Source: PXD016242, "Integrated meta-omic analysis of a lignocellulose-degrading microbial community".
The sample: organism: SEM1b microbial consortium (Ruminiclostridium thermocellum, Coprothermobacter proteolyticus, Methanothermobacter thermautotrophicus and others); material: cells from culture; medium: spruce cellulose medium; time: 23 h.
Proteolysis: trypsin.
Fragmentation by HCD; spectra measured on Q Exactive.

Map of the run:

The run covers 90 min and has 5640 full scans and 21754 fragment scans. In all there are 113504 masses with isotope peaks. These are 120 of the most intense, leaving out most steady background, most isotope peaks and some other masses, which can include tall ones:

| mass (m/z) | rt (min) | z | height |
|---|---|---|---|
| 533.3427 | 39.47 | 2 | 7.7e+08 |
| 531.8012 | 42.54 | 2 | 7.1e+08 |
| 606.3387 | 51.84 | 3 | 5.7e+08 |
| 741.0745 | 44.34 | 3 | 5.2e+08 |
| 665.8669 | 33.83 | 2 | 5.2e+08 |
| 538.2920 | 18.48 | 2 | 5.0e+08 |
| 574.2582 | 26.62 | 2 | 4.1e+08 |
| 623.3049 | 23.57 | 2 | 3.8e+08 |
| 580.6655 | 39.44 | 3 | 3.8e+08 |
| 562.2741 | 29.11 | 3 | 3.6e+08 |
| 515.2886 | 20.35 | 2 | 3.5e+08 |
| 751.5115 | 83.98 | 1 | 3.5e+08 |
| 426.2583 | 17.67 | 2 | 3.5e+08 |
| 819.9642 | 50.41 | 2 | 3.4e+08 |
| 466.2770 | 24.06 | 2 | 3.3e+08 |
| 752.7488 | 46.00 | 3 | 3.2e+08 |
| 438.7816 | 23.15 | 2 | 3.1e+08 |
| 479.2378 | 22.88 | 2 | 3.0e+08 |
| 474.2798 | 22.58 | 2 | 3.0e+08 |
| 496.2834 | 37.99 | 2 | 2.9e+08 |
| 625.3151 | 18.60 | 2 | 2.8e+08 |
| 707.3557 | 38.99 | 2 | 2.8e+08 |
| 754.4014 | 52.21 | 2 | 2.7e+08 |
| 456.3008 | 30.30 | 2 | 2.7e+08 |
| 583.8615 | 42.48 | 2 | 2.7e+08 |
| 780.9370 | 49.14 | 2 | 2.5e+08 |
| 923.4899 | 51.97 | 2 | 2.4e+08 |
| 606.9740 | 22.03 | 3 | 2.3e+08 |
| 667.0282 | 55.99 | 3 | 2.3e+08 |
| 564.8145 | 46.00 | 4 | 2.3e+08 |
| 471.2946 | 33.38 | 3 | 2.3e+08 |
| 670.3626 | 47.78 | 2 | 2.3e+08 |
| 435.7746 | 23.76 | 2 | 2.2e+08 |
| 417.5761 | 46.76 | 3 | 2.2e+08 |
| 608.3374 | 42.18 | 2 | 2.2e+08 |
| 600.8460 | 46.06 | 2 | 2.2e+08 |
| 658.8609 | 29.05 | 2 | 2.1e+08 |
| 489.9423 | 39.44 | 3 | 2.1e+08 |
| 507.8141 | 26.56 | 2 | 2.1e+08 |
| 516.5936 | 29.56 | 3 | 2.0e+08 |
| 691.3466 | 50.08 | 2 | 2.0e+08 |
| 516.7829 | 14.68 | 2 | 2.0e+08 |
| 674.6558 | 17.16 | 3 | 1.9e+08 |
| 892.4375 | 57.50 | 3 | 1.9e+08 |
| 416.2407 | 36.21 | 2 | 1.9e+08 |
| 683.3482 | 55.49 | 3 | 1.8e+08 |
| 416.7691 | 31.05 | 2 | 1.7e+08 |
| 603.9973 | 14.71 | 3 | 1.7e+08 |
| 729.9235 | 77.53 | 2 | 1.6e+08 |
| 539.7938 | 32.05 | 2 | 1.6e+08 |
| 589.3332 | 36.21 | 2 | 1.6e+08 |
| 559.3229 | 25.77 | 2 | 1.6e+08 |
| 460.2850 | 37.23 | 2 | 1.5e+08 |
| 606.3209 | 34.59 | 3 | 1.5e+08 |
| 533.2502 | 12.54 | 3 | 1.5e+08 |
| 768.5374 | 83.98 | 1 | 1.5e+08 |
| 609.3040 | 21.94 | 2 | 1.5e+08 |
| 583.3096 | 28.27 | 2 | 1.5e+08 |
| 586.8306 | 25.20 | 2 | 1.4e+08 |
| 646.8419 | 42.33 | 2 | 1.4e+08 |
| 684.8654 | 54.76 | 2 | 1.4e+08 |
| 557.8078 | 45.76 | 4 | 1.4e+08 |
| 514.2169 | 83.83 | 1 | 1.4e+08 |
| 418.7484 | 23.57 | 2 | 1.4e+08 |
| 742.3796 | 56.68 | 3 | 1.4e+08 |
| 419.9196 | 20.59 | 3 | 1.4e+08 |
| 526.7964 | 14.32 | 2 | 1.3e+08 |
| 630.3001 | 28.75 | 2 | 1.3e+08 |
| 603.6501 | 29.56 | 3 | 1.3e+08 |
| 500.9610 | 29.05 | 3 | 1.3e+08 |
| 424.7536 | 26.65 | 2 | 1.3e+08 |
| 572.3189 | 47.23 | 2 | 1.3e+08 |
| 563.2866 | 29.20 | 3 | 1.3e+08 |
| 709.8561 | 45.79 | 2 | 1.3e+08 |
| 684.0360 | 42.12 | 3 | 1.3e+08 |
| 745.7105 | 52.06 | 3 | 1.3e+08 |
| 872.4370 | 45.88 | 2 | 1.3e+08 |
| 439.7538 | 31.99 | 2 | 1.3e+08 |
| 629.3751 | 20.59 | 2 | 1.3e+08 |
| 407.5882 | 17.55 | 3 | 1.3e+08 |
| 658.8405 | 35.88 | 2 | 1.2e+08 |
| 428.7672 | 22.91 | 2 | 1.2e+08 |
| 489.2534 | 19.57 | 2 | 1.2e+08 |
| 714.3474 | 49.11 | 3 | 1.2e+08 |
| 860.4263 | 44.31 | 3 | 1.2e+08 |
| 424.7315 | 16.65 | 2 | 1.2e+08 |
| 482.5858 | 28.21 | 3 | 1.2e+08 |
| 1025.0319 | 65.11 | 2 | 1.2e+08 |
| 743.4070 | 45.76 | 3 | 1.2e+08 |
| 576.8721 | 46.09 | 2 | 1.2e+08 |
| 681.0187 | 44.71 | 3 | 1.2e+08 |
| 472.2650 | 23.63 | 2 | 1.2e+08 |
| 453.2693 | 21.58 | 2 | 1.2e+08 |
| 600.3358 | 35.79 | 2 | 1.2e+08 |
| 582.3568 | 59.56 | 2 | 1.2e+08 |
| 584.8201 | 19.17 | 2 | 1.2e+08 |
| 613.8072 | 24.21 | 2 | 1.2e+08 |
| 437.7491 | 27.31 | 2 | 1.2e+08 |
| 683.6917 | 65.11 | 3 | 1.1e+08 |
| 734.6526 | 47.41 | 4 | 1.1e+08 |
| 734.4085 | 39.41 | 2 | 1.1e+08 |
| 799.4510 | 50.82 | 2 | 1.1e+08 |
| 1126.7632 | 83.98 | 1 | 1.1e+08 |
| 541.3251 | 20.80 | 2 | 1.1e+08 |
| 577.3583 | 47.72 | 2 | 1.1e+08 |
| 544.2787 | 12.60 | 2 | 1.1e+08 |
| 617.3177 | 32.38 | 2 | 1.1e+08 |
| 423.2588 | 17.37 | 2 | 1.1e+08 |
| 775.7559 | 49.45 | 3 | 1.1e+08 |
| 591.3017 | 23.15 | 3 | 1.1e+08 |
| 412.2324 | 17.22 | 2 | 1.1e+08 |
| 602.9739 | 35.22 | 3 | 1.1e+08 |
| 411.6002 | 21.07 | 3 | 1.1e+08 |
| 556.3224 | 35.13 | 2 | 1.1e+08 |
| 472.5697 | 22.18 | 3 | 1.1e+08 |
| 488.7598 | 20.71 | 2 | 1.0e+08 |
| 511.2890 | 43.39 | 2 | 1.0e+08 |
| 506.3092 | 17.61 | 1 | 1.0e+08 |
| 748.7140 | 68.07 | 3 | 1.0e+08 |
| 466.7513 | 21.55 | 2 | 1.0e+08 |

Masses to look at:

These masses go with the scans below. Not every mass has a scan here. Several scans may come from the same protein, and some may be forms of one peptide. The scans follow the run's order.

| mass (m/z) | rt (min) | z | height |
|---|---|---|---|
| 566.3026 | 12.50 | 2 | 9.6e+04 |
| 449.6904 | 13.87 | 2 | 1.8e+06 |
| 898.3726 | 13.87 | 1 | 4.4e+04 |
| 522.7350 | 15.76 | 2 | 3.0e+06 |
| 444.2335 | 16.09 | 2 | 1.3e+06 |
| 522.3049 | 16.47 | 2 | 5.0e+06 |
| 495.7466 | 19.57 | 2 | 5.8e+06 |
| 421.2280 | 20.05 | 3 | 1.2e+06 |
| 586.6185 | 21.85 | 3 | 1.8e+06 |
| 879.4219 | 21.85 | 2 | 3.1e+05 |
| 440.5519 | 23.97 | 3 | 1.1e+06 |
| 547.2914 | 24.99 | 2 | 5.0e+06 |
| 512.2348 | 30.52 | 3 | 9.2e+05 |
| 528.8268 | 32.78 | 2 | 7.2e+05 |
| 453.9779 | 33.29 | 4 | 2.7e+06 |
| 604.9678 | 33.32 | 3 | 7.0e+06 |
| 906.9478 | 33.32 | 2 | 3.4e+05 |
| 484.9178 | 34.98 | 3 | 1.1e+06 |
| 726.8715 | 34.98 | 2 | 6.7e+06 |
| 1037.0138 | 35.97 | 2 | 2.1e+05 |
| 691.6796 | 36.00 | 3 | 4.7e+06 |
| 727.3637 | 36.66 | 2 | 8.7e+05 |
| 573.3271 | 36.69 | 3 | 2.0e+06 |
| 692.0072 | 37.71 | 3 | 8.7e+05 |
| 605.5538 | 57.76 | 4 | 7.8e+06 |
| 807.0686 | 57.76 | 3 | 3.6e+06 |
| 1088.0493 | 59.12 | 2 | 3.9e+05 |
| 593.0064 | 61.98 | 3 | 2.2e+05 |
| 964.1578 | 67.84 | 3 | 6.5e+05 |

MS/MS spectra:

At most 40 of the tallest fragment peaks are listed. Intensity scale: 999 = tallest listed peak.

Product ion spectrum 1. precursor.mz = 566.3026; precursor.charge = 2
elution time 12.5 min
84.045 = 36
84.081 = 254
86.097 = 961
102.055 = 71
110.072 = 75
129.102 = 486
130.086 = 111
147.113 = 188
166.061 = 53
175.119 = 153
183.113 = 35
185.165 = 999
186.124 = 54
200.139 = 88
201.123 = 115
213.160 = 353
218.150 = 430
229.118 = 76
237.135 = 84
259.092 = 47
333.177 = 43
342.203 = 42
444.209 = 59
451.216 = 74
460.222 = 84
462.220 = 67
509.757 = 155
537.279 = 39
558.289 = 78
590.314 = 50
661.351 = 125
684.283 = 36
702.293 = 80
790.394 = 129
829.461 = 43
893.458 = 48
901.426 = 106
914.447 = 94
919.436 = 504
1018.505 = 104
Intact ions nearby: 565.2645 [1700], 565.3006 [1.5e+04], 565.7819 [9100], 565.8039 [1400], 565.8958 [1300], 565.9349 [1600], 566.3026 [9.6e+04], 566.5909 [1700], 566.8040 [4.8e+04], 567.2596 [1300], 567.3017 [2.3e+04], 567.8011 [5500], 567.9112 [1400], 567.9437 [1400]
Fragment annotation: 84.045: immonium E-H2O, 84.081: immonium K-NH3, 86.097: immonium L/I, 102.055: immonium E, 129.102: y1-H2O, 130.086: y1-NH3, 147.113: y1, 185.165: a2, 200.139: y2-H2O, 201.123: y2-NH3, 213.160: b2, 218.150: y2, 229.118: internal VE, 259.092: internal EE, 333.177: y3, 342.203: b3, 444.209: y4-H2O, 451.216: y8-H2O^2, 460.222: y8^2, 462.220: y4, 509.757: y9^2, 590.314: y5, 661.351: y6, 790.394: y7, 901.426: y8-H2O, 914.447: b8, 919.436: y8, 1018.505: y9
Likeliest peptide: IVEEAKEDAK (almost certain, 99%)
From: Ornithine carbamoyltransferase (Cthe_1869, A3DGL1, Acetivibrio thermocellus)

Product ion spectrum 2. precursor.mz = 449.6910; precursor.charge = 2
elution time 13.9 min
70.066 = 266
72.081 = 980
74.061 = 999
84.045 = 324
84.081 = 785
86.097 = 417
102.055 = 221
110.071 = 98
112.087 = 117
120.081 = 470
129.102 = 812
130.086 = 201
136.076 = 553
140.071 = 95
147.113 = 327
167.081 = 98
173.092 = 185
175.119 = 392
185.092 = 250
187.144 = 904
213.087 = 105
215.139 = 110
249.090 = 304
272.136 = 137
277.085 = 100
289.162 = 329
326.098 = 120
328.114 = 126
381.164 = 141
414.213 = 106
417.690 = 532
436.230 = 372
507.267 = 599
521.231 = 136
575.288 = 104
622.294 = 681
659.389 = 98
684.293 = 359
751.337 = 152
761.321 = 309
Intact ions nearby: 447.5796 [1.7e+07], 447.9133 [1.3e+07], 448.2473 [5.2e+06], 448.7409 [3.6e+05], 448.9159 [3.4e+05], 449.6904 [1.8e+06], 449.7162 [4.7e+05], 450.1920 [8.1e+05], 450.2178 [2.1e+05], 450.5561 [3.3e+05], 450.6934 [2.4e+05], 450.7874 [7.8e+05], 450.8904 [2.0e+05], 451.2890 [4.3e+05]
Fragment annotation: 84.045: immonium E-H2O, 102.055: immonium E, 112.087: immonium R-NH3, 120.081: immonium F, 175.119: y1, 213.087: b2-CH4SO, 249.090: a2, 272.136: y2-NH3, 277.085: b2, 289.162: y2, 328.114: b3-CH4SO, 417.690: prec-CH4SO^2, 436.230: y3, 507.267: y4, 622.294: y5, 751.337: y6
Likeliest peptide: M[+15.9949]EDAFNR (almost certain, 99%)
From: Coenzyme F420H(2) oxidase (fpaA, O27404, Methanothermobacter thermautotrophicus)

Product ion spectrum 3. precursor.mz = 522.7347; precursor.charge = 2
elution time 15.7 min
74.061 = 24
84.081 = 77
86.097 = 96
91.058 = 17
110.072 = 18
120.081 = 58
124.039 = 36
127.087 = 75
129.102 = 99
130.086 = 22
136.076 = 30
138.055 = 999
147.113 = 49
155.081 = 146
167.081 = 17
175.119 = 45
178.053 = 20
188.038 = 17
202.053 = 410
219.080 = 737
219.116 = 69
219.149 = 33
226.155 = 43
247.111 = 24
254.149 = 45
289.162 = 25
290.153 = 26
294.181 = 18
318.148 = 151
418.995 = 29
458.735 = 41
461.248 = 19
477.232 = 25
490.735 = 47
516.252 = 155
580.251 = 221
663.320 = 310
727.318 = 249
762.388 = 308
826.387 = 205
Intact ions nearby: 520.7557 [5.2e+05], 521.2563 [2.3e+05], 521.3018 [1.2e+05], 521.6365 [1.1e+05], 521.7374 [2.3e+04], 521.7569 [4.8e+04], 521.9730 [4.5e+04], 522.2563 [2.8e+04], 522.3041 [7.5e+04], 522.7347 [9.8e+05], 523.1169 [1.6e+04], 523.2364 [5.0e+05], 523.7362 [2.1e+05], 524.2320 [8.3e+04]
Fragment annotation: 120.081: immonium F, 155.081: b2-CH4SO, 175.119: y1, 219.080: b2, 254.149: b3-CH4SO, 289.162: y3, 290.153: a3, 318.148: b3, 490.735: prec-CH4SO^2, 516.252: y6-CH4SO, 580.251: y6, 663.320: y7-CH4SO, 727.318: y7, 762.388: y8-CH4SO, 826.387: y8
Likeliest peptide: AM[+15.9949]VFGSM[+15.9949]GGR (almost certain, 99%)
From: Coenzyme F420H(2) oxidase (fpaA, O27404, Methanothermobacter thermautotrophicus)

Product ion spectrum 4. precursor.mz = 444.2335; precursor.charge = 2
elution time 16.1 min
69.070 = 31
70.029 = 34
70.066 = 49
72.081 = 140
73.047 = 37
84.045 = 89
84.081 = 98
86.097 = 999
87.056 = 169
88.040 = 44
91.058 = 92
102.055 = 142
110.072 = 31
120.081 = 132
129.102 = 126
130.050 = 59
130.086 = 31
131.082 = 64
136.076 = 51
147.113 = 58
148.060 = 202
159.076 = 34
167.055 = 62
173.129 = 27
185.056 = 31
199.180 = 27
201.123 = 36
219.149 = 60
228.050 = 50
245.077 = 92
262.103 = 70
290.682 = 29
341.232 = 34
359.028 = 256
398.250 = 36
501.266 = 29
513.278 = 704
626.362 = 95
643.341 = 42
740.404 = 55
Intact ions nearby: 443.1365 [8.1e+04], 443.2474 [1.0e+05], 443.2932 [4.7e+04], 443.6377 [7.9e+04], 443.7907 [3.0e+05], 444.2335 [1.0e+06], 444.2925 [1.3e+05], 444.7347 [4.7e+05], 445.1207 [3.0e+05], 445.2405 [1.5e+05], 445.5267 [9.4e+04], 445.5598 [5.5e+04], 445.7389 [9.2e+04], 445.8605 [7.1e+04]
Fragment annotation: 84.045: immonium E-H2O, 86.097: immonium L/I, 87.056: immonium N, 88.040: immonium D, 102.055: immonium E, 130.050: y1-H2O, 148.060: y1, 245.077: y2-NH3, 262.103: y2, 341.232: b3, 398.250: b4, 513.278: b5, 626.362: b6, 740.404: b7
Likeliest peptide: RLAGDLNE (almost certain, 99%)
From: Coenzyme F420H(2) oxidase (fpaA, O27404, Methanothermobacter thermautotrophicus)

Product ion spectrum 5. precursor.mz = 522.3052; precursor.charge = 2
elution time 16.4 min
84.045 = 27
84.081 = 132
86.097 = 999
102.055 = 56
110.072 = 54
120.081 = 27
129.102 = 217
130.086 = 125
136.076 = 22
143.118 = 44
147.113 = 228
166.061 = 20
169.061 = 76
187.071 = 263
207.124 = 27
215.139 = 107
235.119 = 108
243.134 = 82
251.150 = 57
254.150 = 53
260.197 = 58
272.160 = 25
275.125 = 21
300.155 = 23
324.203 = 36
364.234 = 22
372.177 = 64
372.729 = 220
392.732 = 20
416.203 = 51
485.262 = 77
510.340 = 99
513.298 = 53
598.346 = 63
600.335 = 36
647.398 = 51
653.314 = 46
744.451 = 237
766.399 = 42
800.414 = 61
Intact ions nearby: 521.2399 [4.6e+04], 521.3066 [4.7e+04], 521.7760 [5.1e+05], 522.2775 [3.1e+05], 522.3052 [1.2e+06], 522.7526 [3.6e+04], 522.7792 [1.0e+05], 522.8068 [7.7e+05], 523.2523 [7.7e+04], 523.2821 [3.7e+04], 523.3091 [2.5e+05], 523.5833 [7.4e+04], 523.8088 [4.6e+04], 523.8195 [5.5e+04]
Fragment annotation: 84.045: immonium E-H2O, 84.081: immonium K-NH3, 86.097: immonium L/I, 102.055: a1, 110.072: immonium H, 129.102: y1-H2O, 130.086: y1-NH3, 147.113: y1, 169.061: b2-H2O, 187.071: b2, 207.124: internal PH-CO, 235.119: internal PH, 251.150: internal HL, 260.197: y2, 272.160: a3, 275.125: internal HH, 300.155: b3, 324.203: y5^2, 364.234: internal HLL, 372.177: internal PHH, 372.729: y6^2, 485.262: internal IPHH, 510.340: y4, 513.298: prec-H2O^2, 598.346: internal PHHLL, 647.398: y5, 653.314: b6-H2O, 744.451: y6, 766.399: b7-H2O
Likeliest peptide: EGIPHHLLK (almost certain, 99%)
From: Ornithine carbamoyltransferase (Cthe_1869, A3DGL1, Acetivibrio thermocellus)

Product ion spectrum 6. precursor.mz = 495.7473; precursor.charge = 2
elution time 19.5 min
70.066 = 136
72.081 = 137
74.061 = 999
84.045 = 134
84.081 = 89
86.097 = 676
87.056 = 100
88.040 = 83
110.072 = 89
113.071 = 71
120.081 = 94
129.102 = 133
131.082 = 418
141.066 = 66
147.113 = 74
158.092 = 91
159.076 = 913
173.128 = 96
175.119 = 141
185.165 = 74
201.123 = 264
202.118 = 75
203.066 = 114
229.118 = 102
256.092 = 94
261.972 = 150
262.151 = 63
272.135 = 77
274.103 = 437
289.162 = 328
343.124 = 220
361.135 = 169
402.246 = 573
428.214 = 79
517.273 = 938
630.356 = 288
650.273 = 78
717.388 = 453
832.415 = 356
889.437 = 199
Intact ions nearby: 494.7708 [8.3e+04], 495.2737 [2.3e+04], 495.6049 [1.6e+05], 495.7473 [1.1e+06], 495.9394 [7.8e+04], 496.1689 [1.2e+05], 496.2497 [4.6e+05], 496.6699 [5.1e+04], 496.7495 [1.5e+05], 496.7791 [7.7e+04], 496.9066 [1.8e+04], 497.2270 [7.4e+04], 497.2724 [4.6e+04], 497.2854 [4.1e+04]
Fragment annotation: 74.061: a1, 86.097: immonium L/I, 88.040: immonium D, 131.082: a2, 141.066: b2-H2O, 158.092: y1-NH3, 159.076: b2, 173.128: internal SI-CO, 175.119: y1, 201.123: internal SI, 203.066: internal DS, 229.118: internal ID, 256.092: b3-H2O, 272.135: y3-NH3, 274.103: b3, 289.162: y3, 343.124: b4-H2O, 361.135: b4, 402.246: y4, 517.273: y5, 630.356: y6, 717.388: y7, 832.415: y8, 889.437: y9
Likeliest peptide: TGDSIDLGGR (almost certain, 99%)
From: Coenzyme F420H(2) oxidase (fpaA, O27404, Methanothermobacter thermautotrophicus)

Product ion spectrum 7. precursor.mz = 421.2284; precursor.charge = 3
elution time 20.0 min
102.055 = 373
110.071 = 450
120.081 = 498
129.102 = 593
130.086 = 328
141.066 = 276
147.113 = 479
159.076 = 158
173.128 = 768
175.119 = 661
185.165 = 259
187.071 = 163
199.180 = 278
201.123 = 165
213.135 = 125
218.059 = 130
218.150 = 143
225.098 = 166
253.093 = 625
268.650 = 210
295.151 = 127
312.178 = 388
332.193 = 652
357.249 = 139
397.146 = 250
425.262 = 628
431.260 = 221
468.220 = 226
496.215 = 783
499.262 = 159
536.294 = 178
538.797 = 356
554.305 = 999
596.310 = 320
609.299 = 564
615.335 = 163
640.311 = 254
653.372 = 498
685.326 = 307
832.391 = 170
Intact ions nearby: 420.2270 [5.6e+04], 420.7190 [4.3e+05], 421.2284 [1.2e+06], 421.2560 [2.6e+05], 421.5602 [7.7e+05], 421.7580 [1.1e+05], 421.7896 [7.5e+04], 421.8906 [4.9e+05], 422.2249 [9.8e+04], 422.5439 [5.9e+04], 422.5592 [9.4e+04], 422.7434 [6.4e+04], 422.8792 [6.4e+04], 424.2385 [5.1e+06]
Fragment annotation: 102.055: immonium E, 110.071: immonium H, 175.119: y1, 213.135: y3^2, 225.098: a2, 253.093: b2, 268.650: y4-H2O^2, 295.151: y2-NH3, 312.178: y2, 397.146: b4, 425.262: y3, 468.220: a5, 496.215: b5, 536.294: y4-H2O, 554.305: y4, 609.299: b6, 653.372: y5
Likeliest peptide: DHSGVLVELHR (almost certain, 99%)
From: Coenzyme F420H(2) oxidase (fpaA, O27404, Methanothermobacter thermautotrophicus)

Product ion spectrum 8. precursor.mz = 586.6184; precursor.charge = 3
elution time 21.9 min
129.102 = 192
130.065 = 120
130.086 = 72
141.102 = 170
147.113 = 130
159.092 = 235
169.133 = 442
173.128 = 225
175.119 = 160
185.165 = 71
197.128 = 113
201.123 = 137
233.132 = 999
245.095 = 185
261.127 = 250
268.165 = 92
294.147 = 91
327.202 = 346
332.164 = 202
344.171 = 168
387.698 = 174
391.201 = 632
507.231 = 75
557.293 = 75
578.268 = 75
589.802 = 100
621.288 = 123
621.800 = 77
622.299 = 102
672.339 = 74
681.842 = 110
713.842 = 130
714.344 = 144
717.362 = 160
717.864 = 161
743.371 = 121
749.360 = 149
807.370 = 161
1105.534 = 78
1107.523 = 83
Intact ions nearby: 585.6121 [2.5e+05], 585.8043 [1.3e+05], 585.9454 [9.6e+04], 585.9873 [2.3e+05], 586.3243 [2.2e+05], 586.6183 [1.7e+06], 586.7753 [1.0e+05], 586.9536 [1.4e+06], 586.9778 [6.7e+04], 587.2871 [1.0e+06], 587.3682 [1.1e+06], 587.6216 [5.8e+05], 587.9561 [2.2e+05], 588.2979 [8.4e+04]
Fragment annotation: 129.102: y1-H2O, 130.086: y1-NH3, 147.113: y1, 159.092: immonium W, 197.128: b2-CH4SO, 233.132: a2, 245.095: internal PM[+15.9949], 261.127: b2, 268.165: b3-CH4SO, 294.147: y2, 327.202: y3-CH4SO, 332.164: b3, 391.201: y3, 507.231: internal PSHGQ, 557.293: y5-CH4SO, 589.802: y10-CH4SO^2, 621.288: y5, 621.800: y10^2, 622.299: y10^2 isotope, 681.842: y12-CH4SO^2, 713.842: y12^2, 714.344: y12^2 isotope, 717.362: y13-CH4SO^2, 717.864: y13-CH4SO^2 isotope, 743.371: y6-CH4SO, 749.360: y13^2, 807.370: y6, 1105.534: y9
Likeliest peptide: M[+15.9949]IAPSHGQIWTEPM[+15.9949]K (almost certain, 99%)
From: Coenzyme F420H(2) oxidase (fpaA, O27404, Methanothermobacter thermautotrophicus)

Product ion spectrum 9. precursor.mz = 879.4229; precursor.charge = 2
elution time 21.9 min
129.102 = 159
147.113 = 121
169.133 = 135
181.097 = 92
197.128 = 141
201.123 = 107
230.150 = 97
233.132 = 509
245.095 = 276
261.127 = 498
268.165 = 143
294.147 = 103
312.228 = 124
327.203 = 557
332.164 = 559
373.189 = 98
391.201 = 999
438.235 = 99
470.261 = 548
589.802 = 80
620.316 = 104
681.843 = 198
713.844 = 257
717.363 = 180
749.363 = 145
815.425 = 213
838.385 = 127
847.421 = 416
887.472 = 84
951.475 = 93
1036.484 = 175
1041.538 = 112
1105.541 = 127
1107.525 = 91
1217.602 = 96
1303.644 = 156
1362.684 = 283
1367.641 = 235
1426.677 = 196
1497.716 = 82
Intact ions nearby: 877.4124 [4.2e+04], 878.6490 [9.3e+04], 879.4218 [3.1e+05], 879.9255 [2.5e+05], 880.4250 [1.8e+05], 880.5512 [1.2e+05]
Same neutral mass as scan 8, in a different charge state and at about the same time. Recurring here: that scan's b2, b3, y1, y2, y3, y9, y12^2 and y13^2.
Fragment annotation: 129.102: y1-H2O, 147.113: y1, 197.128: b2-CH4SO, 230.150: y2-CH4SO, 233.132: a2, 245.095: internal PM[+15.9949], 261.127: b2, 268.165: b3-CH4SO, 294.147: y2, 327.203: y3-CH4SO, 332.164: b3, 373.189: y3-H2O, 391.201: y3, 620.316: internal PSHGQI, 681.843: y12-CH4SO^2, 713.844: y12^2, 717.363: y13-CH4SO^2, 749.363: y13^2, 838.385: b8, 847.421: prec-CH4SO^2, 887.472: b9-CH4SO, 951.475: b9, 1041.538: y9-CH4SO, 1105.541: y9, 1303.644: b12-CH4SO, 1362.684: y12-CH4SO, 1367.641: b12, 1426.677: y12, 1497.716: y13
Likeliest peptide: M[+15.9949]IAPSHGQIWTEPM[+15.9949]K (almost certain, 99%)
From: Coenzyme F420H(2) oxidase (fpaA, O27404, Methanothermobacter thermautotrophicus)

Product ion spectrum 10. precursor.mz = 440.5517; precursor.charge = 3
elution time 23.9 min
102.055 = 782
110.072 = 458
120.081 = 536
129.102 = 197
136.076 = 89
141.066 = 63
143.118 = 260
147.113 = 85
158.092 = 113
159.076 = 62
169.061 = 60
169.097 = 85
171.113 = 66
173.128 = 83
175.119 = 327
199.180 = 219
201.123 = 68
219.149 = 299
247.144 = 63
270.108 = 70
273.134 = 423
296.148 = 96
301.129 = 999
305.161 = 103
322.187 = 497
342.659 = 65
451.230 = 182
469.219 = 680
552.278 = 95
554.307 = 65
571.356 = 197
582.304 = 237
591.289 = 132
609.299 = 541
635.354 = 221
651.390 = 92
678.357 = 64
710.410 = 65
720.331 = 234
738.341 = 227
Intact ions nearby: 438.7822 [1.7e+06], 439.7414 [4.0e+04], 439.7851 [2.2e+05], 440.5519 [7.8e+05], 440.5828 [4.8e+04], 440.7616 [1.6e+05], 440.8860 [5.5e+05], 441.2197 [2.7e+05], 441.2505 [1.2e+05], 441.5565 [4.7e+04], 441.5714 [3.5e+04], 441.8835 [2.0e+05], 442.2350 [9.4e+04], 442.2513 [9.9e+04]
Fragment annotation: 102.055: immonium E, 110.072: immonium H, 120.081: immonium F, 136.076: immonium Y, 141.066: internal GT-H2O, 158.092: y1-NH3, 159.076: internal GT, 169.097: internal PA, 175.119: y1, 273.134: a2, 296.148: y5-H2O^2, 301.129: b2, 305.161: y2-NH3, 322.187: y2, 451.230: y3, 469.219: b4, 552.278: y4, 554.307: a5, 582.304: b5, 591.289: y5-H2O, 609.299: y5, 720.331: y6-H2O, 738.341: y6
Likeliest peptide: HYPALEGTEFR (almost certain, 99%)
From: Coenzyme F420H(2) oxidase (fpaA, O27404, Methanothermobacter thermautotrophicus)

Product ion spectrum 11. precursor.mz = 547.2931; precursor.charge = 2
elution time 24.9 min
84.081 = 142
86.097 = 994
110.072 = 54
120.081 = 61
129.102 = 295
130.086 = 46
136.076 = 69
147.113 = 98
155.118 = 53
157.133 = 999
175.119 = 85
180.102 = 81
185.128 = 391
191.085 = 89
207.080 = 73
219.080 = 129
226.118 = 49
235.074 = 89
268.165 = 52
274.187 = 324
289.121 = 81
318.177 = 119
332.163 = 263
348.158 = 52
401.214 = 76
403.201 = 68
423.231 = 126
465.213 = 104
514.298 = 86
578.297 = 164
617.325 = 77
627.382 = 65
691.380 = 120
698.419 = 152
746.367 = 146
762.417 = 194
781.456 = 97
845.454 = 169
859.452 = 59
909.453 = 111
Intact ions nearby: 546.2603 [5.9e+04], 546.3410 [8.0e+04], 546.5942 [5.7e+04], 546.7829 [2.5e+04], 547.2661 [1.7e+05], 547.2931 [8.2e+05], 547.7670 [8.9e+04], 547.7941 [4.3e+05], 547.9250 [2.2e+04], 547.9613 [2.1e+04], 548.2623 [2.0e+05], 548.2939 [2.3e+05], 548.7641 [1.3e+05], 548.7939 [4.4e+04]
Fragment annotation: 84.081: immonium K-NH3, 86.097: immonium L/I, 129.102: y1-H2O, 130.086: y1-NH3, 147.113: y1, 157.133: a2, 185.128: b2, 191.085: internal M[+15.9949]A-CO, 219.080: internal M[+15.9949]A, 268.165: b3-CH4SO, 318.177: y3, 332.163: b3, 401.214: y4-CH4SO, 403.201: b4, 465.213: y4, 514.298: y5-CH4SO, 578.297: y5, 627.382: y6-CH4SO, 691.380: y6, 698.419: y7-CH4SO, 762.417: y7, 845.454: y8-CH4SO, 909.453: y8
Likeliest peptide: AIM[+15.9949]ALLM[+15.9949]GNK (almost certain, 99%)
From: Ornithine carbamoyltransferase (Cthe_1869, A3DGL1, Acetivibrio thermocellus)

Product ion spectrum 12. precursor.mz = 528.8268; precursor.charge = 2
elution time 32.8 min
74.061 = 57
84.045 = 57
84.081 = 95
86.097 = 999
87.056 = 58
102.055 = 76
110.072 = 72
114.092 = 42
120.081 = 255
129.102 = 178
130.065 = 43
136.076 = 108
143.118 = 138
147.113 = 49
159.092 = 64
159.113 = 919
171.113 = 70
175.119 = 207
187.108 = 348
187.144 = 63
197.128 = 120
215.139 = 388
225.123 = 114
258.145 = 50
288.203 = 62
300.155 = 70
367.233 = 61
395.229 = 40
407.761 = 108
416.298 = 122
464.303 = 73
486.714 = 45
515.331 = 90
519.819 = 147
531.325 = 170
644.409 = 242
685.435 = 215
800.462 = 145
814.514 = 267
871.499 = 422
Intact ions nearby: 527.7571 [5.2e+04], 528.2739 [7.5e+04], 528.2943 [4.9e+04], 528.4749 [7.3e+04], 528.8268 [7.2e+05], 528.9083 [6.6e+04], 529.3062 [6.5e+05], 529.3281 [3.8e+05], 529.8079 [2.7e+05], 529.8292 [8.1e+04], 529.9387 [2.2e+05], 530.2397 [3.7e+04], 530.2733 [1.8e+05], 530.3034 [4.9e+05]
Fragment annotation: 84.045: immonium E-H2O, 84.081: immonium K-NH3, 86.097: immonium L/I, 102.055: a1, 143.118: internal LG-CO, 171.113: internal LG, 175.119: y1, 215.139: a2, 225.123: b2-H2O, 288.203: y2, 300.155: b3, 395.229: b4-H2O, 407.761: y7^2, 416.298: y3, 464.303: y8^2, 519.819: prec-H2O^2, 531.325: y4, 644.409: y5, 814.514: y7
Likeliest peptide: ELGLLDKIR (almost certain, 99%)
From: a variant or close relative of Coenzyme F420H(2) oxidase (fpaA, O27404, Methanothermobacter thermautotrophicus)

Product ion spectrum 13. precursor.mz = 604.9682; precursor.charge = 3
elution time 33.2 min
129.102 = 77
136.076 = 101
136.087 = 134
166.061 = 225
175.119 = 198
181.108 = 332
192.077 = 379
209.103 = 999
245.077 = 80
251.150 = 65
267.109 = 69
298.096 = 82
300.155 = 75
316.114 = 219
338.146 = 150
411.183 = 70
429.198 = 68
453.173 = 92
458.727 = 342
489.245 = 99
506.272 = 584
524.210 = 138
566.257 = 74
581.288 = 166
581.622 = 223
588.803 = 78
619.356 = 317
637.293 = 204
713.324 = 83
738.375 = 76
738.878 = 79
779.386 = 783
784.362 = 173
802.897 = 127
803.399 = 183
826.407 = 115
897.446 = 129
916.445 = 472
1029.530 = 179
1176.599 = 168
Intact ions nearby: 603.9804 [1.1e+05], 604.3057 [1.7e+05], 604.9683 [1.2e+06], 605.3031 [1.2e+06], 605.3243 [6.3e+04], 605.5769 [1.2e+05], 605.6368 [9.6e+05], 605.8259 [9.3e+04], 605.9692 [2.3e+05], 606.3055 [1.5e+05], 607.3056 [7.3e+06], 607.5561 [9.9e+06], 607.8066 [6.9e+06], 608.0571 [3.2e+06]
Fragment annotation: 136.076: immonium Y, 175.119: y1, 181.108: a2, 209.103: b2, 245.077: internal ED, 251.150: internal LH, 267.109: internal HE, 298.096: internal HC[+57.0215], 300.155: internal DAI, 316.114: internal EDA, 338.146: b3, 411.183: internal LHC[+57.0215], 429.198: internal EDAI, 453.173: b4, 458.727: y7^2, 489.245: y4-NH3, 506.272: y4, 524.210: b5, 581.288: y14^3, 581.622: y14^3 isotope, 588.803: y9^2, 619.356: y5, 637.293: b6, 738.375: y12^2, 738.878: y12^2 isotope, 779.386: y6, 784.362: b7, 802.897: y13^2, 803.399: y13^2 isotope, 897.446: b8, 916.445: y7, 1029.530: y8, 1176.599: y9
Likeliest peptide: AHEDAIFLHC[+57.0215]LPAYR (almost certain, 99%)
From: Ornithine carbamoyltransferase (Cthe_1869, A3DGL1, Acetivibrio thermocellus)

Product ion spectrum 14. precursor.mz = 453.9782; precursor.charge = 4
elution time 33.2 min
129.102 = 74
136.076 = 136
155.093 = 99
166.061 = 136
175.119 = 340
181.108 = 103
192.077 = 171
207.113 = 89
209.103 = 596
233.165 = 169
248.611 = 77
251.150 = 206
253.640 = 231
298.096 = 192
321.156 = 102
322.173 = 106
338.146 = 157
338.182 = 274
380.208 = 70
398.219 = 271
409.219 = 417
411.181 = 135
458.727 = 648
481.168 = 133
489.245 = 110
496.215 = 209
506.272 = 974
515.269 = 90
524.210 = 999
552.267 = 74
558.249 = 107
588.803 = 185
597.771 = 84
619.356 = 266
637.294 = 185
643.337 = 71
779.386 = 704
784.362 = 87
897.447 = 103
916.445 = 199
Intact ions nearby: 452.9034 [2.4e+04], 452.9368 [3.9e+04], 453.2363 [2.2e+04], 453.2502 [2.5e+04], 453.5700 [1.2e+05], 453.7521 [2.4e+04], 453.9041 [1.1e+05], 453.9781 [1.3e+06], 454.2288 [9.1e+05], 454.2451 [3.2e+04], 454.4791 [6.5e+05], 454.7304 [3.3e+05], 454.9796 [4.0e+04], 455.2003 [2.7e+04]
The same neutral mass as scan 13, in a different charge state and at about the same time. The peaks in common include that scan's b8, y1, y4, y5, y6, y7, y7^2 and y9^2.
Fragment annotation: 136.076: immonium Y, 175.119: y1, 181.108: a2, 209.103: b2, 251.150: internal LH, 253.640: y4^2, 298.096: internal HC[+57.0215], 321.156: y2-NH3, 338.146: b3, 338.182: y2, 398.219: internal FLH, 409.219: y3, 411.181: internal LHC[+57.0215], 458.727: y7^2, 489.245: y4-NH3, 496.215: a5, 506.272: y4, 515.269: y8^2, 524.210: b5, 558.249: internal FLHC[+57.0215], 588.803: y9^2, 597.771: b10^2, 619.356: y5, 637.294: b6, 779.386: y6, 784.362: b7, 897.447: b8, 916.445: y7
Likeliest peptide: AHEDAIFLHC[+57.0215]LPAYR (almost certain, 99%)
From: Ornithine carbamoyltransferase (Cthe_1869, A3DGL1, Acetivibrio thermocellus)

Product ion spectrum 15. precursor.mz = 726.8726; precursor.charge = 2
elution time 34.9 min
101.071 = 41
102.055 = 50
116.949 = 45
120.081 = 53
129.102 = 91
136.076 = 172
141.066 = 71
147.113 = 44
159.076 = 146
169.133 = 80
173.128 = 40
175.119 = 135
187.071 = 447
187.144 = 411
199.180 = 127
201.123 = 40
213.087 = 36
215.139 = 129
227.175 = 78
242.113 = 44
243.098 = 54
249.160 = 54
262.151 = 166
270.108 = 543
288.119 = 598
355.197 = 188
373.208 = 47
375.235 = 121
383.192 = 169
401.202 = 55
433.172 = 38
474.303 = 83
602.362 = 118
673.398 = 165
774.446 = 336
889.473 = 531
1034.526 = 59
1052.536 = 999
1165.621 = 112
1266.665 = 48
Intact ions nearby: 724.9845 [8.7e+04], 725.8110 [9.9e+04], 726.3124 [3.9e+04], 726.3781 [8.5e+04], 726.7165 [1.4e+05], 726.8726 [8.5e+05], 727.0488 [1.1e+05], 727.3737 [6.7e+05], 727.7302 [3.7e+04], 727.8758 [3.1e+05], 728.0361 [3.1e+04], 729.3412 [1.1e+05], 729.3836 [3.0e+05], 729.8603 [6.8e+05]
Fragment annotation: 101.071: immonium Q, 102.055: immonium E, 136.076: immonium Y, 159.076: a2, 173.128: internal LS-CO, 175.119: y1, 187.071: b2, 187.144: internal TI-CO, 201.123: internal LS, 215.139: internal TI, 262.151: y2, 270.108: b3-H2O, 288.119: b3, 373.208: a4, 375.235: y3, 383.192: b4-H2O, 401.202: b4, 474.303: y4, 602.362: y5, 673.398: y6, 774.446: y7, 889.473: y8, 1034.526: y9-H2O, 1052.536: y9, 1165.621: y10, 1266.665: y11
Likeliest peptide: GETIYDTAQVLSR (almost certain, 99%)
From: Ornithine carbamoyltransferase (Cthe_1869, A3DGL1, Acetivibrio thermocellus)

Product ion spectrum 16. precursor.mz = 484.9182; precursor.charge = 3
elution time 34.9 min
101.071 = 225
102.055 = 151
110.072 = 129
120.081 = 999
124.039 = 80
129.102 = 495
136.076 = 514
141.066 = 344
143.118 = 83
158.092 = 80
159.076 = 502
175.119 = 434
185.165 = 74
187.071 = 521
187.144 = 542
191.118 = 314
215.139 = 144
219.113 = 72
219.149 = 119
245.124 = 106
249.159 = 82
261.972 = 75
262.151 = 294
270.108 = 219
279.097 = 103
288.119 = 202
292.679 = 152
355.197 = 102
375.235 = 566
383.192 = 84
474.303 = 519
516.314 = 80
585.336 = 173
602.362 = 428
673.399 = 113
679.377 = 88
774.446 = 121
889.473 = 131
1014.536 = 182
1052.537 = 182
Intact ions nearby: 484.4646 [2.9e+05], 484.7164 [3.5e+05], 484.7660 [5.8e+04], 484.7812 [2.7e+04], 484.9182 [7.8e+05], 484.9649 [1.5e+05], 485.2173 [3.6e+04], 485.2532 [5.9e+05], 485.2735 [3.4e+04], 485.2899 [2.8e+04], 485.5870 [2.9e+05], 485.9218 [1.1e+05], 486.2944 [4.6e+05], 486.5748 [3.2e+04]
The same neutral mass as scan 15, at another charge and at about the same time. The peaks in common include scan 15's y2, y3, y4, y5, y6, y7, y8 and y9.
Fragment annotation: 101.071: immonium Q, 102.055: immonium E, 136.076: immonium Y, 158.092: y1-NH3, 159.076: a2, 175.119: y1, 187.071: b2, 187.144: internal TI-CO, 215.139: internal TI, 245.124: y2-NH3, 262.151: y2, 270.108: b3-H2O, 279.097: internal YD, 288.119: b3, 292.679: y5-H2O^2, 375.235: y3, 383.192: b4-H2O, 474.303: y4, 585.336: y5-NH3, 602.362: y5, 673.399: y6, 774.446: y7, 889.473: y8, 1052.537: y9
Likeliest peptide: GETIYDTAQVLSR (almost certain, 99%)
From: Ornithine carbamoyltransferase (Cthe_1869, A3DGL1, Acetivibrio thermocellus)

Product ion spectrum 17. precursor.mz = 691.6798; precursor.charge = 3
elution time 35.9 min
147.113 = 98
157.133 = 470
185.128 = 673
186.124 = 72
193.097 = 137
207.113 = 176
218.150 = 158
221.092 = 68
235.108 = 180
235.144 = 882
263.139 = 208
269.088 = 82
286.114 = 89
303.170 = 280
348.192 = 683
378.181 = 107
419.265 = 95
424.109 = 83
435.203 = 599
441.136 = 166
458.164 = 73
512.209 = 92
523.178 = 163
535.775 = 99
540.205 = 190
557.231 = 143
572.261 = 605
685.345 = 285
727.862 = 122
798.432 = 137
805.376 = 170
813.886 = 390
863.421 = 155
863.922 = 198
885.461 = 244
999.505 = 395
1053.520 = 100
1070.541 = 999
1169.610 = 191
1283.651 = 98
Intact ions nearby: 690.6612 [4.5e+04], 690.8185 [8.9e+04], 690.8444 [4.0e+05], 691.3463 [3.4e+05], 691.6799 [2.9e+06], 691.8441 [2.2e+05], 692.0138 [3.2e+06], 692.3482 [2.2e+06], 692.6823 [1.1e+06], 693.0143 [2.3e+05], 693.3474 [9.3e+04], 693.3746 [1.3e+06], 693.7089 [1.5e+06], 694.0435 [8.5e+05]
Fragment annotation: 147.113: y1, 157.133: a2, 185.128: b2, 207.113: internal AY-CO, 218.150: y2, 235.108: internal AY, 235.144: internal YV-CO, 263.139: internal YV, 286.114: internal GNN, 348.192: b3, 378.181: y3, 435.203: y4, 535.775: y10^2, 572.261: y5, 685.345: y6, 727.862: y14^2, 798.432: y7, 805.376: y16-NH3^2, 813.886: y16^2, 863.421: y17^2, 863.922: y17^2 isotope, 885.461: y8, 999.505: y9, 1053.520: y10-NH3, 1070.541: y10, 1169.610: y11, 1283.651: y12
Likeliest peptide: LAYVGDGNNVANSLLHGC[+57.0215]AK (almost certain, 99%)
From: Ornithine carbamoyltransferase (Cthe_1869, A3DGL1, Acetivibrio thermocellus)

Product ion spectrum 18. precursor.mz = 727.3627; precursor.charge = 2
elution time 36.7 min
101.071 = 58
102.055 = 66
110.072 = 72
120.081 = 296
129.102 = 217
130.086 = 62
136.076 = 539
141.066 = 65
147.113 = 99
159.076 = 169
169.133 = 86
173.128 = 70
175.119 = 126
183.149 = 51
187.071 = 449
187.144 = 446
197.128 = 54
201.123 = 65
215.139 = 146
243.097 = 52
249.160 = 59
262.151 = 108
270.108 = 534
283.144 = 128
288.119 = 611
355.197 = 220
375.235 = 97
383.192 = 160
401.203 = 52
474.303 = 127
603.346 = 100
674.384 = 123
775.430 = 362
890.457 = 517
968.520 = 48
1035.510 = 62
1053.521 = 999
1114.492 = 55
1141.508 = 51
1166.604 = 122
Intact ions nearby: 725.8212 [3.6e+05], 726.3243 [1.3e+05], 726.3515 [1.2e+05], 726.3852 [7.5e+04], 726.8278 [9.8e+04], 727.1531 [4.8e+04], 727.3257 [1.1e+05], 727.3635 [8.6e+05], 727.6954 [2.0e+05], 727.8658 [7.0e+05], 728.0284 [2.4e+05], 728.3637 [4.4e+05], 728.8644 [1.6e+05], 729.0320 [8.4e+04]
Compared with scan 16, the neutral mass is about 0.98 Da heavier. Shared peaks include scan 16's b2, b3, y1, y2, y3 and y4. Shifted by that mass: that scan's y5 to 603.346, y6 to 674.384, y7 to 775.430, y8 to 890.457, y9 to 1053.521.
Fragment annotation: 102.055: immonium E, 136.076: immonium Y, 159.076: a2, 173.128: internal LS-CO, 175.119: y1, 187.071: b2, 187.144: internal TI-CO, 197.128: internal TI-H2O, 201.123: internal LS, 215.139: internal TI, 262.151: y2, 270.108: b3-H2O, 288.119: b3, 375.235: y3, 383.192: b4-H2O, 401.203: b4, 474.303: y4, 603.346: y5, 674.384: y6, 775.430: y7, 890.457: y8, 1035.510: y9-H2O, 1053.521: y9, 1166.604: y10
Likeliest peptide: GETIYDTAQ[+0.9840]VLSR (almost certain, 99%)
From: Ornithine carbamoyltransferase (Cthe_1869, A3DGL1, Acetivibrio thermocellus)

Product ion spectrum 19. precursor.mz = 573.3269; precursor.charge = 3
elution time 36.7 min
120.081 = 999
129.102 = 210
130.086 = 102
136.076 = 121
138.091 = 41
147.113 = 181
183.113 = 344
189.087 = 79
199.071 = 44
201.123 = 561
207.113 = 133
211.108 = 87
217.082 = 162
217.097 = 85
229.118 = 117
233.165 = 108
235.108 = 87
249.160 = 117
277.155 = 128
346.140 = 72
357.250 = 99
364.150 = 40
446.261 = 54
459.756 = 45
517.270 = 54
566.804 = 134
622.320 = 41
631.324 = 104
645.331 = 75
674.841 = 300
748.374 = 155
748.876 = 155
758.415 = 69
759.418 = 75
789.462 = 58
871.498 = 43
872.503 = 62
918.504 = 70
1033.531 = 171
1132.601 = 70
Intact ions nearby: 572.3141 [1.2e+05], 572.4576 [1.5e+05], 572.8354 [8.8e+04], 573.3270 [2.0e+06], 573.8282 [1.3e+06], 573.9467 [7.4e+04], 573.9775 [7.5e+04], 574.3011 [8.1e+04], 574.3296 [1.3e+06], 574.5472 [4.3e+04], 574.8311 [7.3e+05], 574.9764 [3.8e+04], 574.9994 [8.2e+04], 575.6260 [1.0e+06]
Fragment annotation: -
Likeliest peptide: not identified

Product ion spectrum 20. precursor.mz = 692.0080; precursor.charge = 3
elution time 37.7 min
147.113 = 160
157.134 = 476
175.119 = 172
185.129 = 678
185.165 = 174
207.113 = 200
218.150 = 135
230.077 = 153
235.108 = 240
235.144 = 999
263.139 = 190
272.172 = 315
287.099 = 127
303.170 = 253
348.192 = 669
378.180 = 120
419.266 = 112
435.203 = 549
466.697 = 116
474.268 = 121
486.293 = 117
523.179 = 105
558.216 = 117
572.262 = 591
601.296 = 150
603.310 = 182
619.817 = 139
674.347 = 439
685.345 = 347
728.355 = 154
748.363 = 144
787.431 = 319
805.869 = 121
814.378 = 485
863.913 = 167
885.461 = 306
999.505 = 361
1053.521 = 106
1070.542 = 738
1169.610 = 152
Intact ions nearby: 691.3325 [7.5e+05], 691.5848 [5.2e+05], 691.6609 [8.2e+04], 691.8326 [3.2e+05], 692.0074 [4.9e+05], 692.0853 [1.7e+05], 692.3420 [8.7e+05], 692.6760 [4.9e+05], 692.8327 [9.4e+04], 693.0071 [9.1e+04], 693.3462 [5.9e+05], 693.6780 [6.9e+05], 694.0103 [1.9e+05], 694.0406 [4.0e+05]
Compared with scan 17, this peptide measures about 0.98 Da heavier. Shared peaks include scan 17's y3, y4, y5, y6, y8, y9, y10 and y11. Shifted by that mass, divided by the ion's charge: scan 17's y14^2 to 728.355, y16^2 to 814.378, y17^2 to 863.913.
Fragment annotation: 147.113: y1, 157.134: a2, 185.129: b2, 207.113: internal AY-CO, 218.150: y2, 230.077: internal N[+0.9840]N, 235.108: internal AY, 235.144: internal YV-CO, 263.139: internal YV, 287.099: internal GN[+0.9840]N, 348.192: b3, 378.180: y3, 435.203: y4, 572.262: y5, 601.296: b6-H2O, 685.345: y6, 728.355: y14^2, 805.869: y16-NH3^2, 814.378: y16^2, 863.913: y17^2, 885.461: y8, 999.505: y9, 1053.521: y10-NH3, 1070.542: y10, 1169.610: y11
Likeliest peptide: LAYVGDGN[+0.9840]NVANSLLHGC[+57.0215]AK (about even, 50%) / LAYVGDGNN[+0.9840]VANSLLHGC[+57.0215]AK (about even, 45%)
The fragments leave the site open.
From: Ornithine carbamoyltransferase (Cthe_1869, A3DGL1, Acetivibrio thermocellus)

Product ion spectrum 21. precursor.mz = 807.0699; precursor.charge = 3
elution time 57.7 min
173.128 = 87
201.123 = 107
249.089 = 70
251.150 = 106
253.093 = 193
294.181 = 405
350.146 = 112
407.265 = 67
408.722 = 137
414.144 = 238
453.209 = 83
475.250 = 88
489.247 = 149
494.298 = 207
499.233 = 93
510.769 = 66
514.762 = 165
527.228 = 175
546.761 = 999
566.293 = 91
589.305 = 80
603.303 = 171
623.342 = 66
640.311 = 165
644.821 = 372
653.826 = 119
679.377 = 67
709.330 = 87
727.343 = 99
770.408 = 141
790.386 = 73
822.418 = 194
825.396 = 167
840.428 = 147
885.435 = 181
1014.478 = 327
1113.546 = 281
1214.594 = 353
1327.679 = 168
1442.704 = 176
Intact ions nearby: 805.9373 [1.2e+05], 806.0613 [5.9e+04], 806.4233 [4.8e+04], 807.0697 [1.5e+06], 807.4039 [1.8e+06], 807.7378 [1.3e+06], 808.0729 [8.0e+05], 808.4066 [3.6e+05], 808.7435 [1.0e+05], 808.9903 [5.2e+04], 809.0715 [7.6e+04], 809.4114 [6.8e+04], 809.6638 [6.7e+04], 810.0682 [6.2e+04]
Fragment annotation: 173.128: internal IS-CO, 201.123: internal IS, 249.089: a2, 251.150: internal HL, 253.093: internal HD, 294.181: y2, 350.146: b3-CH4SO, 407.265: y3, 414.144: b3, 453.209: internal SLHD, 489.247: b8^2, 494.298: y4, 499.233: y8-NH3^2, 527.228: b4, 546.761: b9^2, 603.303: b10^2, 623.342: y5, 640.311: b5, 644.821: b11-H2O^2, 653.826: b11^2, 709.330: b6-H2O, 727.343: b6, 770.408: y6, 790.386: y13^2, 822.418: b7-H2O, 825.396: b14^2, 840.428: b7, 885.435: y7, 1014.478: y8, 1113.546: y9, 1214.594: y10, 1327.679: y11, 1442.704: y12
Likeliest peptide: M[+15.9949]EHLISLHDLTVEDFESIFK (almost certain, 99%)
From: Ornithine carbamoyltransferase (Cthe_1869, A3DGL1, Acetivibrio thermocellus)

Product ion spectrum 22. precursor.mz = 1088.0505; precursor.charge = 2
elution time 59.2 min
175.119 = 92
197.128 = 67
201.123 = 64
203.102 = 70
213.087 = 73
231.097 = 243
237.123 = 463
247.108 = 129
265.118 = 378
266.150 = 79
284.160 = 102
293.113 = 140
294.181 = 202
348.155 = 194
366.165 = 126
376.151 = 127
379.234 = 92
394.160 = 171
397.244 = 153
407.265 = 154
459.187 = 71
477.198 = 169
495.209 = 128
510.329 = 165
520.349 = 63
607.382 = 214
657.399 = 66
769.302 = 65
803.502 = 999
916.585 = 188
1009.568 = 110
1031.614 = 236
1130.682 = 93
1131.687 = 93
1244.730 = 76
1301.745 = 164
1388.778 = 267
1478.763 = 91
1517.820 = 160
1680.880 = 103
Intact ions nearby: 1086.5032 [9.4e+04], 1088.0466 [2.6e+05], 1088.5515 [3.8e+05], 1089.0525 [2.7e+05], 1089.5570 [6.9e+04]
Fragment annotation: 197.128: internal PV, 201.123: internal SL, 203.102: internal TE-CO, 213.087: internal TE-H2O, 231.097: internal TE, 237.123: a2, 247.108: b2-H2O, 265.118: b2, 266.150: internal PVS-H2O, 284.160: internal PVS, 293.113: internal EY, 294.181: y2, 348.155: b3-H2O, 366.165: b3, 376.151: internal YTE-H2O, 394.160: internal YTE, 397.244: internal IPVS, 407.265: y3, 477.198: b4-H2O, 495.209: b4, 510.329: internal PVSLL, 520.349: y4, 607.382: y5, 657.399: internal PVSLLF, 769.302: b6-H2O, 803.502: y7, 916.585: y8, 1031.614: y9, 1130.682: y10, 1131.687: y10 isotope, 1244.730: y11, 1301.745: y12, 1388.778: y13, 1517.820: y14, 1680.880: y15
Likeliest peptide: TYTEYESGNVDIPVSLLFK (almost certain, 99%)
From: Cupin 2 conserved barrel domain protein (Cthe_0552, A3DCV9, Acetivibrio thermocellus)

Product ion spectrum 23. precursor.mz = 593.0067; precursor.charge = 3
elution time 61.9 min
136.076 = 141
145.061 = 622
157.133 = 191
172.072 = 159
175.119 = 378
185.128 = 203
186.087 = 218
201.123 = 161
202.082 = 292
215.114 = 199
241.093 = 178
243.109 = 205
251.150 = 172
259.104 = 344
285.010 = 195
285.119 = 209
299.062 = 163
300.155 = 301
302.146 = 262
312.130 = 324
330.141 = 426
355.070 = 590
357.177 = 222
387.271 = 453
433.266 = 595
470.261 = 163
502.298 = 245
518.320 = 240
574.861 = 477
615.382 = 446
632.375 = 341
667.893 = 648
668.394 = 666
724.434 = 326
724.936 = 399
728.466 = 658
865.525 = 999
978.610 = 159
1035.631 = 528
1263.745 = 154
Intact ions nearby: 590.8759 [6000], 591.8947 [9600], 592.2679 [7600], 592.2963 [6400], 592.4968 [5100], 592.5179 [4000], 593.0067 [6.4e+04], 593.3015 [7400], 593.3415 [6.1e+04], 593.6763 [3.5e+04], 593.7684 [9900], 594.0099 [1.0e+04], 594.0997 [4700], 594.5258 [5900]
Fragment annotation: 145.061: b2, 157.133: internal AL-CO, 172.072: internal GGG, 175.119: y1, 185.128: internal AL, 186.087: internal GGA, 202.082: b3, 241.093: b4-H2O, 243.109: internal GGGA, 251.150: internal IH, 259.104: b4, 300.155: internal LAD, 302.146: a5, 312.130: b5-H2O, 330.141: b5, 357.177: internal ADLG, 387.271: y3, 433.266: y7^2, 502.298: y4, 518.320: y9^2, 574.861: y10^2, 615.382: y5, 632.375: y11^2, 667.893: y12^2, 668.394: y12^2 isotope, 724.434: y13^2, 724.936: y13^2 isotope, 728.466: y6, 865.525: y7, 978.610: y8, 1035.631: y9, 1263.745: y11
Likeliest peptide: SGGGALADLGIHLIDLVR (almost certain, 99%)
From: Oxidoreductase family, NAD-binding Rossmann fold protein (COPRO5265_1505, B5Y683, Coprothermobacter proteolyticus)

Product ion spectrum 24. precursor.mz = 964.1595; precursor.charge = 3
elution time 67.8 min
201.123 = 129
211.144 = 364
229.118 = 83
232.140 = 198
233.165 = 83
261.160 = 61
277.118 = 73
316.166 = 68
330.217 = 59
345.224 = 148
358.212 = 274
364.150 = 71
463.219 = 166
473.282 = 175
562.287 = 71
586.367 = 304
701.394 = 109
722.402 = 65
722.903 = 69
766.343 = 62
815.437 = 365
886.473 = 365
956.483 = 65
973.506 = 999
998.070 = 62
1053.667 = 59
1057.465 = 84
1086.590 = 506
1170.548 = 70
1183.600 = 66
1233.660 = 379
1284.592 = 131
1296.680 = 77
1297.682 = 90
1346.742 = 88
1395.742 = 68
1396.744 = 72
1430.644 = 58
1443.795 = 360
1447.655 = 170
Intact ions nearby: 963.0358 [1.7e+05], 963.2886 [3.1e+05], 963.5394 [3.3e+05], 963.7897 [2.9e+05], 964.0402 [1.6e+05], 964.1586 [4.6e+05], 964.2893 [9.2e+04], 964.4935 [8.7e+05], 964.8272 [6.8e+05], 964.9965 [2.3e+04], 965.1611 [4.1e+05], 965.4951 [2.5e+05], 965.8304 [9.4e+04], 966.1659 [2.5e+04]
Fragment annotation: 201.123: internal LS, 211.144: internal PL, 232.140: y2, 233.165: internal LF-CO, 261.160: internal LF, 277.118: internal FE, 316.166: b3-H2O, 345.224: y3, 358.212: internal PLF, 364.150: internal SFE, 463.219: b4, 473.282: y4, 562.287: b5, 586.367: y5, 701.394: y6, 722.402: y13^2, 722.903: y13^2 isotope, 766.343: b7, 815.437: y7, 886.473: y8, 956.483: y9-NH3, 973.506: y9, 1057.465: b9, 1086.590: y10, 1170.548: b10, 1233.660: y11, 1284.592: b12, 1346.742: y12, 1443.795: y13, 1447.655: b13
Likeliest peptide: VSFEVGM[+15.9949]YQLGGYPLFLSANDIQLGR (almost certain, 99%)
From: Ornithine carbamoyltransferase (Cthe_1869, A3DGL1, Acetivibrio thermocellus)
Probable co-eluting peptide: DLAEAIRPDTTLVSIMMANNEIGTIQPIKELAAIAK/4 at m/z 963.53, with 229.118: b2, 1053.667: y10, 1183.600: b11, 1296.680: b12, 1395.742: b13

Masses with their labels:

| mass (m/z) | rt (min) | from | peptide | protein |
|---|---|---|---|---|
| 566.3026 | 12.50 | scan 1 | IVEEAKEDAK | Ornithine carbamoyltransferase (A3DGL1) |
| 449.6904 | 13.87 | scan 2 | M[+15.9949]EDAFNR | fpaA |
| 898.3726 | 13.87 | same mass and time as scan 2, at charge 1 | M[+15.9949]EDAFNR | fpaA |
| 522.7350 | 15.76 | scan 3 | AM[+15.9949]VFGSM[+15.9949]GGR | fpaA |
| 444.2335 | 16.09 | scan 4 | RLAGDLNE | fpaA |
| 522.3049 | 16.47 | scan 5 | EGIPHHLLK | Ornithine carbamoyltransferase (A3DGL1) |
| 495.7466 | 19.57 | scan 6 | TGDSIDLGGR | fpaA |
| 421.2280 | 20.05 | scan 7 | DHSGVLVELHR | fpaA |
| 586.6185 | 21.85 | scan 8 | M[+15.9949]IAPSHGQIWTEPM[+15.9949]K | fpaA |
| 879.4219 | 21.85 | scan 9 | M[+15.9949]IAPSHGQIWTEPM[+15.9949]K | fpaA |
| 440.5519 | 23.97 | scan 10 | HYPALEGTEFR | fpaA |
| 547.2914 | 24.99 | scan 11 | AIM[+15.9949]ALLM[+15.9949]GNK | Ornithine carbamoyltransferase (A3DGL1) |
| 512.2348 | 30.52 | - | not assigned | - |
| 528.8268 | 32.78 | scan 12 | ELGLLDKIR | a variant or close relative of fpaA |
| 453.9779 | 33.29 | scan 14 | AHEDAIFLHC[+57.0215]LPAYR | Ornithine carbamoyltransferase (A3DGL1) |
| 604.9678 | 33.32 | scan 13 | AHEDAIFLHC[+57.0215]LPAYR | Ornithine carbamoyltransferase (A3DGL1) |
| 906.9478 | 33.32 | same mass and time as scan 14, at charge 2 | AHEDAIFLHC[+57.0215]LPAYR | Ornithine carbamoyltransferase (A3DGL1) |
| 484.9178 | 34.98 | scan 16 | GETIYDTAQVLSR | Ornithine carbamoyltransferase (A3DGL1) |
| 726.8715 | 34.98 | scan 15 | GETIYDTAQVLSR | Ornithine carbamoyltransferase (A3DGL1) |
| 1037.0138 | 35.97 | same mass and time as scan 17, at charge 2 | LAYVGDGNNVANSLLHGC[+57.0215]AK | Ornithine carbamoyltransferase (A3DGL1) |
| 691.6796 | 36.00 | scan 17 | LAYVGDGNNVANSLLHGC[+57.0215]AK | Ornithine carbamoyltransferase (A3DGL1) |
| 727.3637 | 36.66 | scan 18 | GETIYDTAQ[+0.9840]VLSR | Ornithine carbamoyltransferase (A3DGL1) |
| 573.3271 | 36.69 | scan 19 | not assigned | - |
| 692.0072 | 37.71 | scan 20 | LAYVGDGN[+0.9840]NVANSLLHGC[+57.0215]AK (site uncertain) | Ornithine carbamoyltransferase (A3DGL1) |
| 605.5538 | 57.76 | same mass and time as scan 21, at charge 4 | M[+15.9949]EHLISLHDLTVEDFESIFK | Ornithine carbamoyltransferase (A3DGL1) |
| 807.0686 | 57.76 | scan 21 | M[+15.9949]EHLISLHDLTVEDFESIFK | Ornithine carbamoyltransferase (A3DGL1) |
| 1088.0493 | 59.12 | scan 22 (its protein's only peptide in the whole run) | TYTEYESGNVDIPVSLLFK | Cupin 2 conserved barrel domain protein (A3DCV9) (rests on one peptide) |
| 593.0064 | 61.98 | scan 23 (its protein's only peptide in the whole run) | SGGGALADLGIHLIDLVR | Oxidoreductase family, NAD-binding Rossmann fold protein (B5Y683) (rests on one peptide) |
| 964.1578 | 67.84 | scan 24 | VSFEVGM[+15.9949]YQLGGYPLFLSANDIQLGR | Ornithine carbamoyltransferase (A3DGL1) |

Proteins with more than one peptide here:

- Scans 1, 5, 11, 13, 14, 15, 16, 17, 18, 20, 21 and 24: 8 peptides of Ornithine carbamoyltransferase (Cthe_1869, A3DGL1, Acetivibrio thermocellus). These scans cover residues 1-20, 31-39, 56-94, 152-171, 190-199, 255-269 and 298-307 of its 307 residues.
- Scans 2, 3, 4, 6, 7, 8, 9, 10 and 12: 8 peptides of Coenzyme F420H(2) oxidase (fpaA, O27404, Methanothermobacter thermautotrophicus) or of its close relatives.